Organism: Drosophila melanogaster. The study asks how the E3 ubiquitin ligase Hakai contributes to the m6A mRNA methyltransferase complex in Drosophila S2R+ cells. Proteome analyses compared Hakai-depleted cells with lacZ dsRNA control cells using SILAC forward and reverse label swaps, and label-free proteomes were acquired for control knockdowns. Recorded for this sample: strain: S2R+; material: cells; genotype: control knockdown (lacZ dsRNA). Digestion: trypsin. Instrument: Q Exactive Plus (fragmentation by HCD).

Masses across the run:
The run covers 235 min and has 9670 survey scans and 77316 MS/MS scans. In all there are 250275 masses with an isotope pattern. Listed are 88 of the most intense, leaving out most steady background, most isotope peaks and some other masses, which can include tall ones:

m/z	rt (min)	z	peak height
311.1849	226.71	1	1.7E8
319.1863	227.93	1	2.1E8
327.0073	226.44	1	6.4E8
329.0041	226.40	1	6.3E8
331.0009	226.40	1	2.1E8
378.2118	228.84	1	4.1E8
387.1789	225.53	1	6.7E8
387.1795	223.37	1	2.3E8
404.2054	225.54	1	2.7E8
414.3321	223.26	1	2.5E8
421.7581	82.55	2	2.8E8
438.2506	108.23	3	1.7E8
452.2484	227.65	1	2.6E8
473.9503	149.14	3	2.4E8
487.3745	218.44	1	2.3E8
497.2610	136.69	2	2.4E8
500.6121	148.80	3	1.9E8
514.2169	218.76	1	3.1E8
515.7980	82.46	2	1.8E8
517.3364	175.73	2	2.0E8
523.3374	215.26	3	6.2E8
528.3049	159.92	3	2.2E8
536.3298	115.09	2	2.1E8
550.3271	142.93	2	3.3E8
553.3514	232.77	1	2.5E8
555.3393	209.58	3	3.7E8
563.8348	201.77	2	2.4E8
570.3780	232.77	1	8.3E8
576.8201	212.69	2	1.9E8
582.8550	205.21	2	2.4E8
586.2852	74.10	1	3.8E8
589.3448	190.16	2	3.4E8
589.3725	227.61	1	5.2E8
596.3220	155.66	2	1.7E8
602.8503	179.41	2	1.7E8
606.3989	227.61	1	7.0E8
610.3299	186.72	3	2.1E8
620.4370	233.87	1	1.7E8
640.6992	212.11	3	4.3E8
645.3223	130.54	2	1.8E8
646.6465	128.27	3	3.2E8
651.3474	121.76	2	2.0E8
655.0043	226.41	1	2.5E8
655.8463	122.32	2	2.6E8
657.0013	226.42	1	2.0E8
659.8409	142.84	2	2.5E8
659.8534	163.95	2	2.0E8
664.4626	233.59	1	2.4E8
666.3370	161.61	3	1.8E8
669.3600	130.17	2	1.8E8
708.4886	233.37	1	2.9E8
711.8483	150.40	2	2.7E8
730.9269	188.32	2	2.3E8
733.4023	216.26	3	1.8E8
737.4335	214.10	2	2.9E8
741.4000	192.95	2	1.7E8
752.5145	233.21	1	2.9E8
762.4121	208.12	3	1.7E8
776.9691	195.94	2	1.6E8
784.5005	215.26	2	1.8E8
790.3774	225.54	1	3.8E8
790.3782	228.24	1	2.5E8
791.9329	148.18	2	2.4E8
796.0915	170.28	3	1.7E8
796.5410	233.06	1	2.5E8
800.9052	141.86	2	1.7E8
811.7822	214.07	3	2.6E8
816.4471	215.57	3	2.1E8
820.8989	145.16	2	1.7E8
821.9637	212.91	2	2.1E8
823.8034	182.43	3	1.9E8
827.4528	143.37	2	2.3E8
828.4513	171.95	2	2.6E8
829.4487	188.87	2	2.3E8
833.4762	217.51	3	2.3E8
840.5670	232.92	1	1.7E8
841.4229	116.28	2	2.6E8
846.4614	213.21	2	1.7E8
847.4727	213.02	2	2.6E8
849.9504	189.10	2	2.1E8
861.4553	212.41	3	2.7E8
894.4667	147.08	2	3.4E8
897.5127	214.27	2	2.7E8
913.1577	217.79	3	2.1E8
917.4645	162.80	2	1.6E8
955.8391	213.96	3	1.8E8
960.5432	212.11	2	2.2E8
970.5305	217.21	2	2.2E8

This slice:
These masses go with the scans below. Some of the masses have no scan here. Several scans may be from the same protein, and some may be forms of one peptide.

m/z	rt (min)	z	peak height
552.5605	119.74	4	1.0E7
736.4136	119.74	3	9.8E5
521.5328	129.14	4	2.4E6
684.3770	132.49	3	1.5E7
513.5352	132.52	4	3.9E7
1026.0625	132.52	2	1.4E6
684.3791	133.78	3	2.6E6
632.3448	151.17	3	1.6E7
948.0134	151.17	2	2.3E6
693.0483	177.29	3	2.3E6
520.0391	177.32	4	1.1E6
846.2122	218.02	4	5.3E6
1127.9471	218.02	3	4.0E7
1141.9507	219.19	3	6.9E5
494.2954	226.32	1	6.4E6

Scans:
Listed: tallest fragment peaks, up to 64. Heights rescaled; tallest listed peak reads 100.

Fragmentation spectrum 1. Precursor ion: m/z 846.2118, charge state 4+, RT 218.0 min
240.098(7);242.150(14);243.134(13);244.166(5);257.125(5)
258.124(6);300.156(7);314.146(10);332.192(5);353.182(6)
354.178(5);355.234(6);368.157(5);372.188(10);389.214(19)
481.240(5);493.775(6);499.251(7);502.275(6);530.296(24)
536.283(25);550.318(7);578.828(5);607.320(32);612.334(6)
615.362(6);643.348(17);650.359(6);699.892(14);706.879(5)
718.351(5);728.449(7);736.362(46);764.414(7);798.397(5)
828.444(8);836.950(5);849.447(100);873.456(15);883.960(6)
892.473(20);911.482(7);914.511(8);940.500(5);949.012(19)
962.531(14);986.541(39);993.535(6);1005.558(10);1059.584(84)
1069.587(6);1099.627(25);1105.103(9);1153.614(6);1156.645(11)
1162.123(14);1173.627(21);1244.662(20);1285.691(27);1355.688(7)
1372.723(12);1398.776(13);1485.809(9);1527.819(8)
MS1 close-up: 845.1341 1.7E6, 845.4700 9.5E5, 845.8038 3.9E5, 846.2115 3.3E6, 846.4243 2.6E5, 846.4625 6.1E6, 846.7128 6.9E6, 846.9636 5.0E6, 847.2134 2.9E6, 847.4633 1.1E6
Candidates:
1) GSGAVPHPAVLIGELEQQLLQANPILEAFGNAK | 0.99
Source protein: a variant or close relative of Myosin heavy chain, non-muscle (zip, Q99323)
Fragment ions:
y8+ 849.447
y10+ 1059.584
y7+ 736.362
b11+ 986.541
y6+ 607.320
b14+ 1285.691
b12+ 1099.627
y5+ 536.283
y10++ 530.296
y11+ 1173.627
b18++ 892.473
y12+ 1244.662
b19++ 949.012
y4+ 389.214
b14++ 643.348
b10+ 873.456
b15++ 699.892
int. QL 242.150
y9+ 962.531
b23++ 1162.123
int. EL 243.134
b15+ 1398.776
y13+ 1372.723
b13+ 1156.645
b20++ 1005.558
b5+ 372.188
int. QAN 314.146
b22++ 1105.103
y14+ 1485.809
b17++ 828.444
b16+ 1527.819
int. IGE 300.156
b16++ 764.414
y13-NH3+ 1355.688
int. LEQQ 499.251
b12++ 550.318
b21++ 1069.587
int. PHPAVL 615.362
b11++ 493.775
b23-NH3++ 1153.614
int. PHPAV 502.275
int. QLL 355.234
b18-NH3++ 883.960
b5-H2O+ 354.178
b19-NH3++ 940.500
y3+ 332.192
b13++ 578.828
y7-H2O+ 718.351
int. QQ 257.125

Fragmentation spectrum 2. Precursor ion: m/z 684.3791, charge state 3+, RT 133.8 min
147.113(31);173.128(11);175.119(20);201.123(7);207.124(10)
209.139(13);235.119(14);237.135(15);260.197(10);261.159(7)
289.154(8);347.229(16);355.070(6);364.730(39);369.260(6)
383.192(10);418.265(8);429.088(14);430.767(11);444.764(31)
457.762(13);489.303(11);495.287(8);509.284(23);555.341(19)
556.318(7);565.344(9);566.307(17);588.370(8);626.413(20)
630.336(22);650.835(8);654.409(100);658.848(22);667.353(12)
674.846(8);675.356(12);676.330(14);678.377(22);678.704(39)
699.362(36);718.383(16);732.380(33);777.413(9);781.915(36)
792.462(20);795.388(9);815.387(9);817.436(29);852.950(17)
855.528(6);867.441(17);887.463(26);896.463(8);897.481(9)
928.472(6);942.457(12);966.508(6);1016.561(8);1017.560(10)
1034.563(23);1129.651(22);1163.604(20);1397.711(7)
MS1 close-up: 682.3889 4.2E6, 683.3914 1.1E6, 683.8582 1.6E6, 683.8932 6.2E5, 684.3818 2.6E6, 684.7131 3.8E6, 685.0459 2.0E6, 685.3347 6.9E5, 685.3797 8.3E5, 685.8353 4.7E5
Candidates:
1) RLVWVPHENQGFVAASIK | 0.99
Source protein: a variant or close relative of Myosin heavy chain, non-muscle (zip, Q99323)
Fragment ions:
b5+ 654.409
precursor-NH3+++ 678.704
y13++ 699.362
b13++ 781.915
b12++ 732.380
y1+ 147.113
b7++ 444.764
b14++ 817.436
b16-H2O++ 887.463
y10+ 1034.563
b8++ 509.284
b11++ 658.848
b10++ 630.336
precursor-H2O+++ 678.377
y8+ 792.462
a5+ 626.413
y11+ 1163.604
b4+ 555.341
b15++ 852.950
b9++ 566.307
y3+ 347.229
int. PH 235.119
y5+ 489.303
b8+ 1017.560
y2+ 260.197
int. PH-CO 207.124
y6+ 588.370
b16++ 896.463
y10-H2O+ 1016.561
y4+ 418.265
y12++ 650.835
y4-NH3++ 201.123
y13+ 1397.711
b3+ 369.260

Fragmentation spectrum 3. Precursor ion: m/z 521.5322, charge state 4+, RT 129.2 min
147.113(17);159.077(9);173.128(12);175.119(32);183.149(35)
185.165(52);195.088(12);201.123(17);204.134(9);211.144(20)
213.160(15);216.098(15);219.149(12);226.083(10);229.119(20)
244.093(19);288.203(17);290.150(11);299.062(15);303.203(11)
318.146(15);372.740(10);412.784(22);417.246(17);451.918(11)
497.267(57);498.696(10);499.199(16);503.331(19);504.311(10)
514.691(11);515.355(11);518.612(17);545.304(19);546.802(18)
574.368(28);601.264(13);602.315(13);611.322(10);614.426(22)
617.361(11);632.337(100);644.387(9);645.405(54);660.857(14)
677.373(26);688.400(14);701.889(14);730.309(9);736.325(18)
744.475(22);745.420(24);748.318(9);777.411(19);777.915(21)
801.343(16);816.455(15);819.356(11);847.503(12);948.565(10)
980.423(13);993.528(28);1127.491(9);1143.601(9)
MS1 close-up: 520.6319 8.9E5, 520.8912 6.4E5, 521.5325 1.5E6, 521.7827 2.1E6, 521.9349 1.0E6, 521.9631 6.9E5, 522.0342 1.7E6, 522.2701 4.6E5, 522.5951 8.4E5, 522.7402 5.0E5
Candidates:
1) LVW(diox)VPHENQGFVAASIKR | 0.40
Source protein: Myosin heavy chain, non-muscle (zip, Q99323), if the peptide is right
Fragment ions:
y6+ 645.405
a2+ 185.165
y1+ 175.119
y5+ 574.368
y7+ 744.475
y14++ iso1 777.915
y14++ 777.411
y4+ 503.331
y14+++ 518.612
b2+ 213.160
y7++ 372.740
y9+ 948.565

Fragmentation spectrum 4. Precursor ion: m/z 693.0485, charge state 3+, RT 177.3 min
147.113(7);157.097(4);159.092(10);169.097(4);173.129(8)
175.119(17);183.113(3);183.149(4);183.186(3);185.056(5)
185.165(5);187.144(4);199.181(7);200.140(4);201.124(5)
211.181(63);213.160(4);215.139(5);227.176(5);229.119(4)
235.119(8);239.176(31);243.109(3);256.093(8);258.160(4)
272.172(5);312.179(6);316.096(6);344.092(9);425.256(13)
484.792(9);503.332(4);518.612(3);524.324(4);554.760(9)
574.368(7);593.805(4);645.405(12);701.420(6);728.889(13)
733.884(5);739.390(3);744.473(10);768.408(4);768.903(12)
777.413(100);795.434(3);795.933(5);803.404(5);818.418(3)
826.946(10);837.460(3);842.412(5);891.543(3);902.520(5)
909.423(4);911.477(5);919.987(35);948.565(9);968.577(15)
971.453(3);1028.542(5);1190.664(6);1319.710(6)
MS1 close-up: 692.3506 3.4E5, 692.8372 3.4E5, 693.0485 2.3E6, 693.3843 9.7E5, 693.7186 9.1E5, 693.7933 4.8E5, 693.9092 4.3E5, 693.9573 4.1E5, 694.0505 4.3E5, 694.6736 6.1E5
Candidates:
1) (+26)-LVWVPHENQGFVAASIKR | 0.85
Source protein: Myosin heavy chain, non-muscle (zip, Q99323)
Fragment ions:
y14++ 777.413
a2+ 211.181
y16++ 919.987
b2+ 239.176
y1+ 175.119
b3+ 425.256
y13++ 728.889
y6+ 645.405
y14-NH3++ 768.903
imm W 159.092
y7+ 744.473
y15++ 826.946
y9+ 948.565
int. PH 235.119
int. SI-CO 173.129
y5+ 574.368
y12+ 1319.710
y11+ 1190.664
int. SI 201.124
y16-NH3++ 911.477
y3-NH3++ 200.140
b10++ 593.805
y14-H2O++ 768.408
b4+ 524.324
y4+ 503.332
y8+ 891.543
int. NQ 243.109
int. SI-H2O 183.113

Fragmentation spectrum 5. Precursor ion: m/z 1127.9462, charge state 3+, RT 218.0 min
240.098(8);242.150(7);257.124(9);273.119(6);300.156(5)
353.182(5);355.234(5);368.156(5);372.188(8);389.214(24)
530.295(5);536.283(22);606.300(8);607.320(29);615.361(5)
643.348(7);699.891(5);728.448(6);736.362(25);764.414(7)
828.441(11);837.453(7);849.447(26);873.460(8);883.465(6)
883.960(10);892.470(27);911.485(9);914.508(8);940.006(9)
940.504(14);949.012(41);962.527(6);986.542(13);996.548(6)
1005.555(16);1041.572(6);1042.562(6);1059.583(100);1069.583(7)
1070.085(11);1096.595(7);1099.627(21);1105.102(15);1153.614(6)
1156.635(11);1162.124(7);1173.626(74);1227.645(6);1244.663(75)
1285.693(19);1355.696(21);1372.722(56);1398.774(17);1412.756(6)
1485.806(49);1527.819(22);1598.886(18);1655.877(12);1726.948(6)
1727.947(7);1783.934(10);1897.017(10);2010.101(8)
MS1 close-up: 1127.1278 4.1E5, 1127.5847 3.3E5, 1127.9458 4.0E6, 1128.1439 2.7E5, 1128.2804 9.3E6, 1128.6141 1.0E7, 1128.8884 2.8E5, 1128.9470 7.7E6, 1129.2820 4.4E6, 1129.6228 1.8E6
The same neutral mass as scan 1, in a different charge state and at about the same time. Recurring here: scan 1's y8+, y9+, y10+, y10++, y11+, y12+, y13+ and y14+.
Candidates:
1) GSGAVPHPAVLIGELEQQLLQANPILEAFGNAK | 0.99
Source protein: a variant or close relative of Myosin heavy chain, non-muscle (zip, Q99323)
Fragment ions:
y10+ 1059.583
y12+ 1244.663
y11+ 1173.626
y13+ 1372.722
y14+ 1485.806
b19++ 949.012
y6+ 607.320
b18++ 892.470
y8+ 849.447
y7+ 736.362
y4+ 389.214
b16+ 1527.819
y5+ 536.283
b12+ 1099.627
y13-NH3+ 1355.696
b14+ 1285.693
y15+ 1598.886
b15+ 1398.774
b20++ 1005.555
b22++ 1105.102
b19-NH3++ 940.504
b11+ 986.542
b17+ 1655.877
b17++ 828.441
b21++ iso1 1070.085
b18+ 1783.934
b18-NH3++ 883.960
b19+ 1897.017
b19-H2O++ 940.006
int. QQ 257.124
b10+ 873.460
b5+ 372.188
b20+ 2010.101
b7+ 606.300
b16++ 764.414
b21++ 1069.583
int. QL 242.150
b14++ 643.348
b22-NH3++ 1096.595
b23++ 1162.124
y16+ iso1 1727.947
b18-H2O++ 883.465
b20-H2O++ 996.548
y10-NH3+ 1042.562
y9+ 962.527
y12-NH3+ 1227.645
b23-NH3++ 1153.614
y16+ 1726.948
y10-H2O+ 1041.572
b4+ 273.119
int. PHPAVL 615.361
b15++ 699.891
int. QLL 355.234
int. IGE 300.156
y10++ 530.295

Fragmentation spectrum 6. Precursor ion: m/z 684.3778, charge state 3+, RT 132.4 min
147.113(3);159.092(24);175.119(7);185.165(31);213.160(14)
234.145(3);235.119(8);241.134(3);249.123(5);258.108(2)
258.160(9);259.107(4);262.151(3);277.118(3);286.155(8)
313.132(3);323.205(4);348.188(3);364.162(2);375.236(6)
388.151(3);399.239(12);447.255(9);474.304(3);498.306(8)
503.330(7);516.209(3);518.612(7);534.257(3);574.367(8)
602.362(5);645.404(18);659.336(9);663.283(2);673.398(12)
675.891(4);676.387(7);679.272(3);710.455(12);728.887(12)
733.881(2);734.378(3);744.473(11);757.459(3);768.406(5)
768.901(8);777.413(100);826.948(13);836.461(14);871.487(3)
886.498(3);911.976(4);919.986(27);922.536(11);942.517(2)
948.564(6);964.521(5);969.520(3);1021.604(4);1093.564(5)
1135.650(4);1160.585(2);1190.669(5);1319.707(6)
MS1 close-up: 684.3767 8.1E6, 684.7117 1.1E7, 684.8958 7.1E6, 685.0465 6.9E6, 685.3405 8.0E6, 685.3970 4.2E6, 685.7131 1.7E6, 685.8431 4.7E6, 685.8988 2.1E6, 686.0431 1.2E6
Compared with scan 4, this peptide measures about 26.01 Da lighter. The peaks in common include scan 4's y7+, y9+, y11+, y12+, y13++, y14++, y15++ and y16++. Shifted by that mass: scan 4's b2+ to 213.160, b3+ to 399.239, b4+ to 498.306.
Candidates:
1) LVWVPHENQGFVAASIKR | 0.99
Source protein: Myosin heavy chain, non-muscle (zip, Q99323)
Fragment ions:
y14++ 777.413
a2+ 185.165
y16++ 919.986
imm W 159.092
y6+ 645.404
b2+ 213.160
y15++ 826.948
b3+ 399.239
y13++ 728.887
y7+ 744.473
int. VW-CO 258.160
y5+ 574.367
int. PH 235.119
b4+ 498.306
int. VW 286.155
y14-NH3++ 768.901
y4+ 503.330
y1+ 175.119
y9+ 948.564
y12+ 1319.707
y14-H2O++ 768.406
y11+ 1190.669
y6++ 323.205
y17++ 969.520
int. PHENQG 663.283
int. PHE 364.162
b10+ 1160.585

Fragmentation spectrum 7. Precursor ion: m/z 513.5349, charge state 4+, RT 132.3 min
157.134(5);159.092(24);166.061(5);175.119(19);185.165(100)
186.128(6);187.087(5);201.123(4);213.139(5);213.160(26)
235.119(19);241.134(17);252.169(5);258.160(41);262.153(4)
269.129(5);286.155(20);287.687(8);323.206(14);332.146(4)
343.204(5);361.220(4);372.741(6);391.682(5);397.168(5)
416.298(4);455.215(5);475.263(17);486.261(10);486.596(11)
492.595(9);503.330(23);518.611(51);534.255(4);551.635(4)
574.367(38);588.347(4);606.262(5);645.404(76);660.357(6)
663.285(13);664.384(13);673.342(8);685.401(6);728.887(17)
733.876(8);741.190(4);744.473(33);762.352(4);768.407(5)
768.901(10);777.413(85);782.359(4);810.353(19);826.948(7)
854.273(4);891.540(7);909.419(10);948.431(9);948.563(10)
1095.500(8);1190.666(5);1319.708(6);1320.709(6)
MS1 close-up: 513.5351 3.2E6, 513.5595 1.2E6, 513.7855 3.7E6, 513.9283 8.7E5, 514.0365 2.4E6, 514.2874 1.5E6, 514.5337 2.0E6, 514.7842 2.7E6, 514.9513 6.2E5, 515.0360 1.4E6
The same neutral mass as scan 6, at another charge and at about the same time. Recurring here: that scan's y6++, y7+, y9+, y11+, y12+, y13++, y14++ and y15++.
Candidates:
1) LVWVPHENQGFVAASIKR | 0.99
Source protein: Myosin heavy chain, non-muscle (zip, Q99323)
Fragment ions:
a2+ 185.165
y14++ 777.413
y6+ 645.404
y14+++ 518.611
int. VW-CO 258.160
y5+ 574.367
y7+ 744.473
b2+ 213.160
imm W 159.092
y4+ 503.330
int. VW 286.155
y1+ 175.119
int. PH 235.119
y13++ 728.887
y6++ 323.206
int. PHENQG 663.285
y13+++ iso1 486.596
y14-NH3++ 768.901
y9+ 948.563
y13+++ 486.261
y5++ 287.687
y8+ 891.540
y15++ 826.948
y12++ 660.357
y7++ 372.741
y12+ iso1 1320.709
y12+ 1319.708
y14-H2O++ 768.407
int. PHENQ 606.262
y4++ 252.169
y11+ 1190.666
y3+ 416.298
y15+++ 551.635
int. SI 201.123

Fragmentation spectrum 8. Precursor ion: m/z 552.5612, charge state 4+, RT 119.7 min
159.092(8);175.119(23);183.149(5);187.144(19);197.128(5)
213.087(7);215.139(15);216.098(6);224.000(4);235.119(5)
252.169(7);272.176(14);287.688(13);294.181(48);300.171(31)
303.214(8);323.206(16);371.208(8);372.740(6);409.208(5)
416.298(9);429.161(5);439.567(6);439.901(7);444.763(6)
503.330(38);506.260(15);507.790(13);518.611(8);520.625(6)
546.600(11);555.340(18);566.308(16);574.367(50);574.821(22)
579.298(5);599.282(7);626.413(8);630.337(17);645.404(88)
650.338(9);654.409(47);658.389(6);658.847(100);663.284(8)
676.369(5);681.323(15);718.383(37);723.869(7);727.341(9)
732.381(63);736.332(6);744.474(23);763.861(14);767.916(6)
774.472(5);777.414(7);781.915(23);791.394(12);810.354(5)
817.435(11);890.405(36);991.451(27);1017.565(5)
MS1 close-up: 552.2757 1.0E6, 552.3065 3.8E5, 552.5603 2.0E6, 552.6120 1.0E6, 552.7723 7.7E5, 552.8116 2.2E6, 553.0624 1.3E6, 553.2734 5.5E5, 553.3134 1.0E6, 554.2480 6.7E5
Relative to scan 2, this peptide measures about 156.10 Da heavier. Recurring here: scan 2's b7++, b8+, b9++, b10++, b11++, b12++, b13++ and b14++. Moved by the same mass: that scan's y1+ to 303.214 (y2+ here), y2+ to 416.298 (y3+ here), y3+ to 503.330 (y4+ here), y4+ to 574.367 (y5+ here), y5+ to 645.404 (y6+ here).
Candidates:
1) RLVWVPHENQGFVAASIKR | 0.99
Source protein: a variant or close relative of Myosin heavy chain, non-muscle (zip, Q99323)
Fragment ions:
b11++ 658.847
y6+ 645.404
b12++ 732.381
y5+ 574.367
b5+ 654.409
y4+ 503.330
b13++ 781.915
y7+ 744.474
y1+ 175.119
b4+ 555.340
b10++ 630.337
y6++ 323.206
b9++ 566.308
y5++ 287.688
b14++ 817.435
y3+ 416.298
b11-NH3++ 650.338
int. PHENQG 663.284
imm W 159.092
y14+++ 518.611
a5+ 626.413
y2+ 303.214
y4++ 252.169
b11+++ iso1 439.901
y14++ 777.414
b12-NH3++ 723.869
b11+++ 439.567
b7++ 444.763
y7++ 372.740
int. VP 197.128
int. PH 235.119
b8+ 1017.565

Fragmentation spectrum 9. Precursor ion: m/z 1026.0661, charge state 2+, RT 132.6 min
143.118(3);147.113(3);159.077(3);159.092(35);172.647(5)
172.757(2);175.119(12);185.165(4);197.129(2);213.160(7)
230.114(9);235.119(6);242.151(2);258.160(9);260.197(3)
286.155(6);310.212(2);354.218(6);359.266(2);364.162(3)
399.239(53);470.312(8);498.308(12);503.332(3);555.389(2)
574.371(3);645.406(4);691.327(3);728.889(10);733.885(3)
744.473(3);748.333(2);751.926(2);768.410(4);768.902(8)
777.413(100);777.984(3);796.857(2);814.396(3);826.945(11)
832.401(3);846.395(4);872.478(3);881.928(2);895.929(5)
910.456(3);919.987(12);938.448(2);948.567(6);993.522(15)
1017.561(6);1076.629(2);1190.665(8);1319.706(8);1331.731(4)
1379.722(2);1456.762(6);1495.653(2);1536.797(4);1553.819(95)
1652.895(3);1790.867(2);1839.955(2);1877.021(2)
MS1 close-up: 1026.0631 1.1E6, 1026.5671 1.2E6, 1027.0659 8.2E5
The same neutral mass as scan 6, in a different charge state and at about the same time. The peaks in common include scan 6's y7+, y9+, y11+, y12+, y13++, y14++, y15++ and y16++.
Candidates:
1) LVWVPHENQGFVAASIKR | 0.99
Source protein: Myosin heavy chain, non-muscle (zip, Q99323)
Fragment ions:
y14++ 777.413
y14+ 1553.819
b3+ 399.239
imm W 159.092
y16++ 919.987
y1+ 175.119
b4+ 498.308
y15++ 826.945
y13++ 728.889
int. VW-CO 258.160
int. AAS 230.114
y11+ 1190.665
a4+ 470.312
y12+ 1319.706
y14-NH3++ 768.902
b2+ 213.160
int. PH 235.119
y13+ 1456.762
y9+ 948.567
int. VW 286.155
y14-NH3+ 1536.797
y6+ 645.406
y14-H2O++ 768.410
a2+ 185.165
int. AS 159.077
y7+ 744.473
y15+ 1652.895
int. PHE 364.162
y5+ 574.371
y4+ 503.332
int. VP 197.129
y10+ 1076.629
int. VAA 242.151
b17+ 1877.021

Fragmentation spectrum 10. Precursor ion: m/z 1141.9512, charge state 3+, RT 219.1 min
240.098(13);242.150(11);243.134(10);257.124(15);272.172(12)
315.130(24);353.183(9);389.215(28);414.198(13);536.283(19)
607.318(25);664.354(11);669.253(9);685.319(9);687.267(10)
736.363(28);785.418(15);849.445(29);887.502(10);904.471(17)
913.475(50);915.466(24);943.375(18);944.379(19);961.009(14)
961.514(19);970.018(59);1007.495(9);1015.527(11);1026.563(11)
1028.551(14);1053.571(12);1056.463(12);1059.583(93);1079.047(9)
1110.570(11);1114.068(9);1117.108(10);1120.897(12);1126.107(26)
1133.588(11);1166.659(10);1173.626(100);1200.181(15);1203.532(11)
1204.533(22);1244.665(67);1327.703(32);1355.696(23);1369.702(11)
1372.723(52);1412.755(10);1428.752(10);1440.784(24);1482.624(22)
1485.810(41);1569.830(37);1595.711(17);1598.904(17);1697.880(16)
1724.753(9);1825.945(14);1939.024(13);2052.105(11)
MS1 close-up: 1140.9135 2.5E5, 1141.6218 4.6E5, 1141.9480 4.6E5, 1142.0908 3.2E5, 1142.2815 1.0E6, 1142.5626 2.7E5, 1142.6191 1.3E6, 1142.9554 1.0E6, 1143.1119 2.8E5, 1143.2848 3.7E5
Candidates: not identified

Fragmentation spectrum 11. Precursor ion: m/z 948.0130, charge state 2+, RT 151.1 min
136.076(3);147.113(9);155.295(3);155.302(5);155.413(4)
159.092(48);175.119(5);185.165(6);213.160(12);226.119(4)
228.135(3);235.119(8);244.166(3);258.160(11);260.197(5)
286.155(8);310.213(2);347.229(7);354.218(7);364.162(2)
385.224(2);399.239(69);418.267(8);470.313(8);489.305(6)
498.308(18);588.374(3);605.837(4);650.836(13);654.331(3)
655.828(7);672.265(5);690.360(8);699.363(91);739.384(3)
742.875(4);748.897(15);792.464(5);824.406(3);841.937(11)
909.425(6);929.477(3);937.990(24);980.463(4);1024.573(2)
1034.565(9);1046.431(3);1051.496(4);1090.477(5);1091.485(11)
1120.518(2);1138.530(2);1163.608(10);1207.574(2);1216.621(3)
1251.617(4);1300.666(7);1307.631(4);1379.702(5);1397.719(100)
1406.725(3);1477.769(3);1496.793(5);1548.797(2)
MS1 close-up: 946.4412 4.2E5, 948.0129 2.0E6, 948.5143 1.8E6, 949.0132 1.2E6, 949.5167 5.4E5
Relative to scan 7, this peptide measures about 156.10 Da lighter. Shared peaks include scan 7's b2+. Shifted by that mass: scan 7's y3+ to 260.197 (y2+ here), y4+ to 347.229 (y3+ here), y5+ to 418.267 (y4+ here), y6+ to 489.305 (y5+ here), y7+ to 588.374 (y6+ here).
Candidates:
1) LVWVPHENQGFVAASIK | 0.99
Source protein: Myosin heavy chain, non-muscle (zip, Q99323)
Fragment ions:
y13+ 1397.719
y13++ 699.363
b3+ 399.239
imm W 159.092
b4+ 498.308
y14++ 748.897
y12++ 650.836
b2+ 213.160
y15++ 841.937
int. VW-CO 258.160
y11+ 1163.608
y10+ 1034.565
y1+ 147.113
int. VW 286.155
int. PH 235.119
a4+ 470.313
y4+ 418.267
y13-H2O++ 690.360
y3+ 347.229
y12+ 1300.666
y5+ 489.305
a2+ 185.165
y13-H2O+ 1379.702
y8+ 792.464
y2+ 260.197
y14+ 1496.793
b12+ 1406.725
b13++ 739.384
b11++ 654.331
b13+ 1477.769
y6+ 588.374
int. VWV 385.224
b14+ 1548.797
int. PHE 364.162

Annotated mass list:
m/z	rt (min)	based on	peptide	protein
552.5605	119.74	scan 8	RLVWVPHENQGFVAASIKR	a variant or close relative of zip
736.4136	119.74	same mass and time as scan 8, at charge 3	RLVWVPHENQGFVAASIKR	a variant or close relative of zip
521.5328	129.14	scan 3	LVW(diox)VPHENQGFVAASIKR (only a guess)	zip, if the peptide is right
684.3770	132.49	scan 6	LVWVPHENQGFVAASIKR	zip
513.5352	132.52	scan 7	LVWVPHENQGFVAASIKR	zip
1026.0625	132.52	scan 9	LVWVPHENQGFVAASIKR	zip
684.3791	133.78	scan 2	RLVWVPHENQGFVAASIK	a variant or close relative of zip
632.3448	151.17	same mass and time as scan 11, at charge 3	LVWVPHENQGFVAASIK	zip
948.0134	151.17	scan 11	LVWVPHENQGFVAASIK	zip
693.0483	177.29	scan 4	(+26)-LVWVPHENQGFVAASIKR	zip
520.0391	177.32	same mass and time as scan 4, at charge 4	(+26)-LVWVPHENQGFVAASIKR	zip
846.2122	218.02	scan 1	GSGAVPHPAVLIGELEQQLLQANPILEAFGNAK	a variant or close relative of zip
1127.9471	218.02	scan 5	GSGAVPHPAVLIGELEQQLLQANPILEAFGNAK	a variant or close relative of zip
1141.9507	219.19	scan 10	unassigned	-
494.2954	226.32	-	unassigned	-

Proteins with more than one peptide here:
- Scans 1, 2, 4, 5, 6, 7, 8, 9 and 11: 5 peptides of Myosin heavy chain, non-muscle (zip, Q99323) or of its close relatives. Scan 3 may belong here too.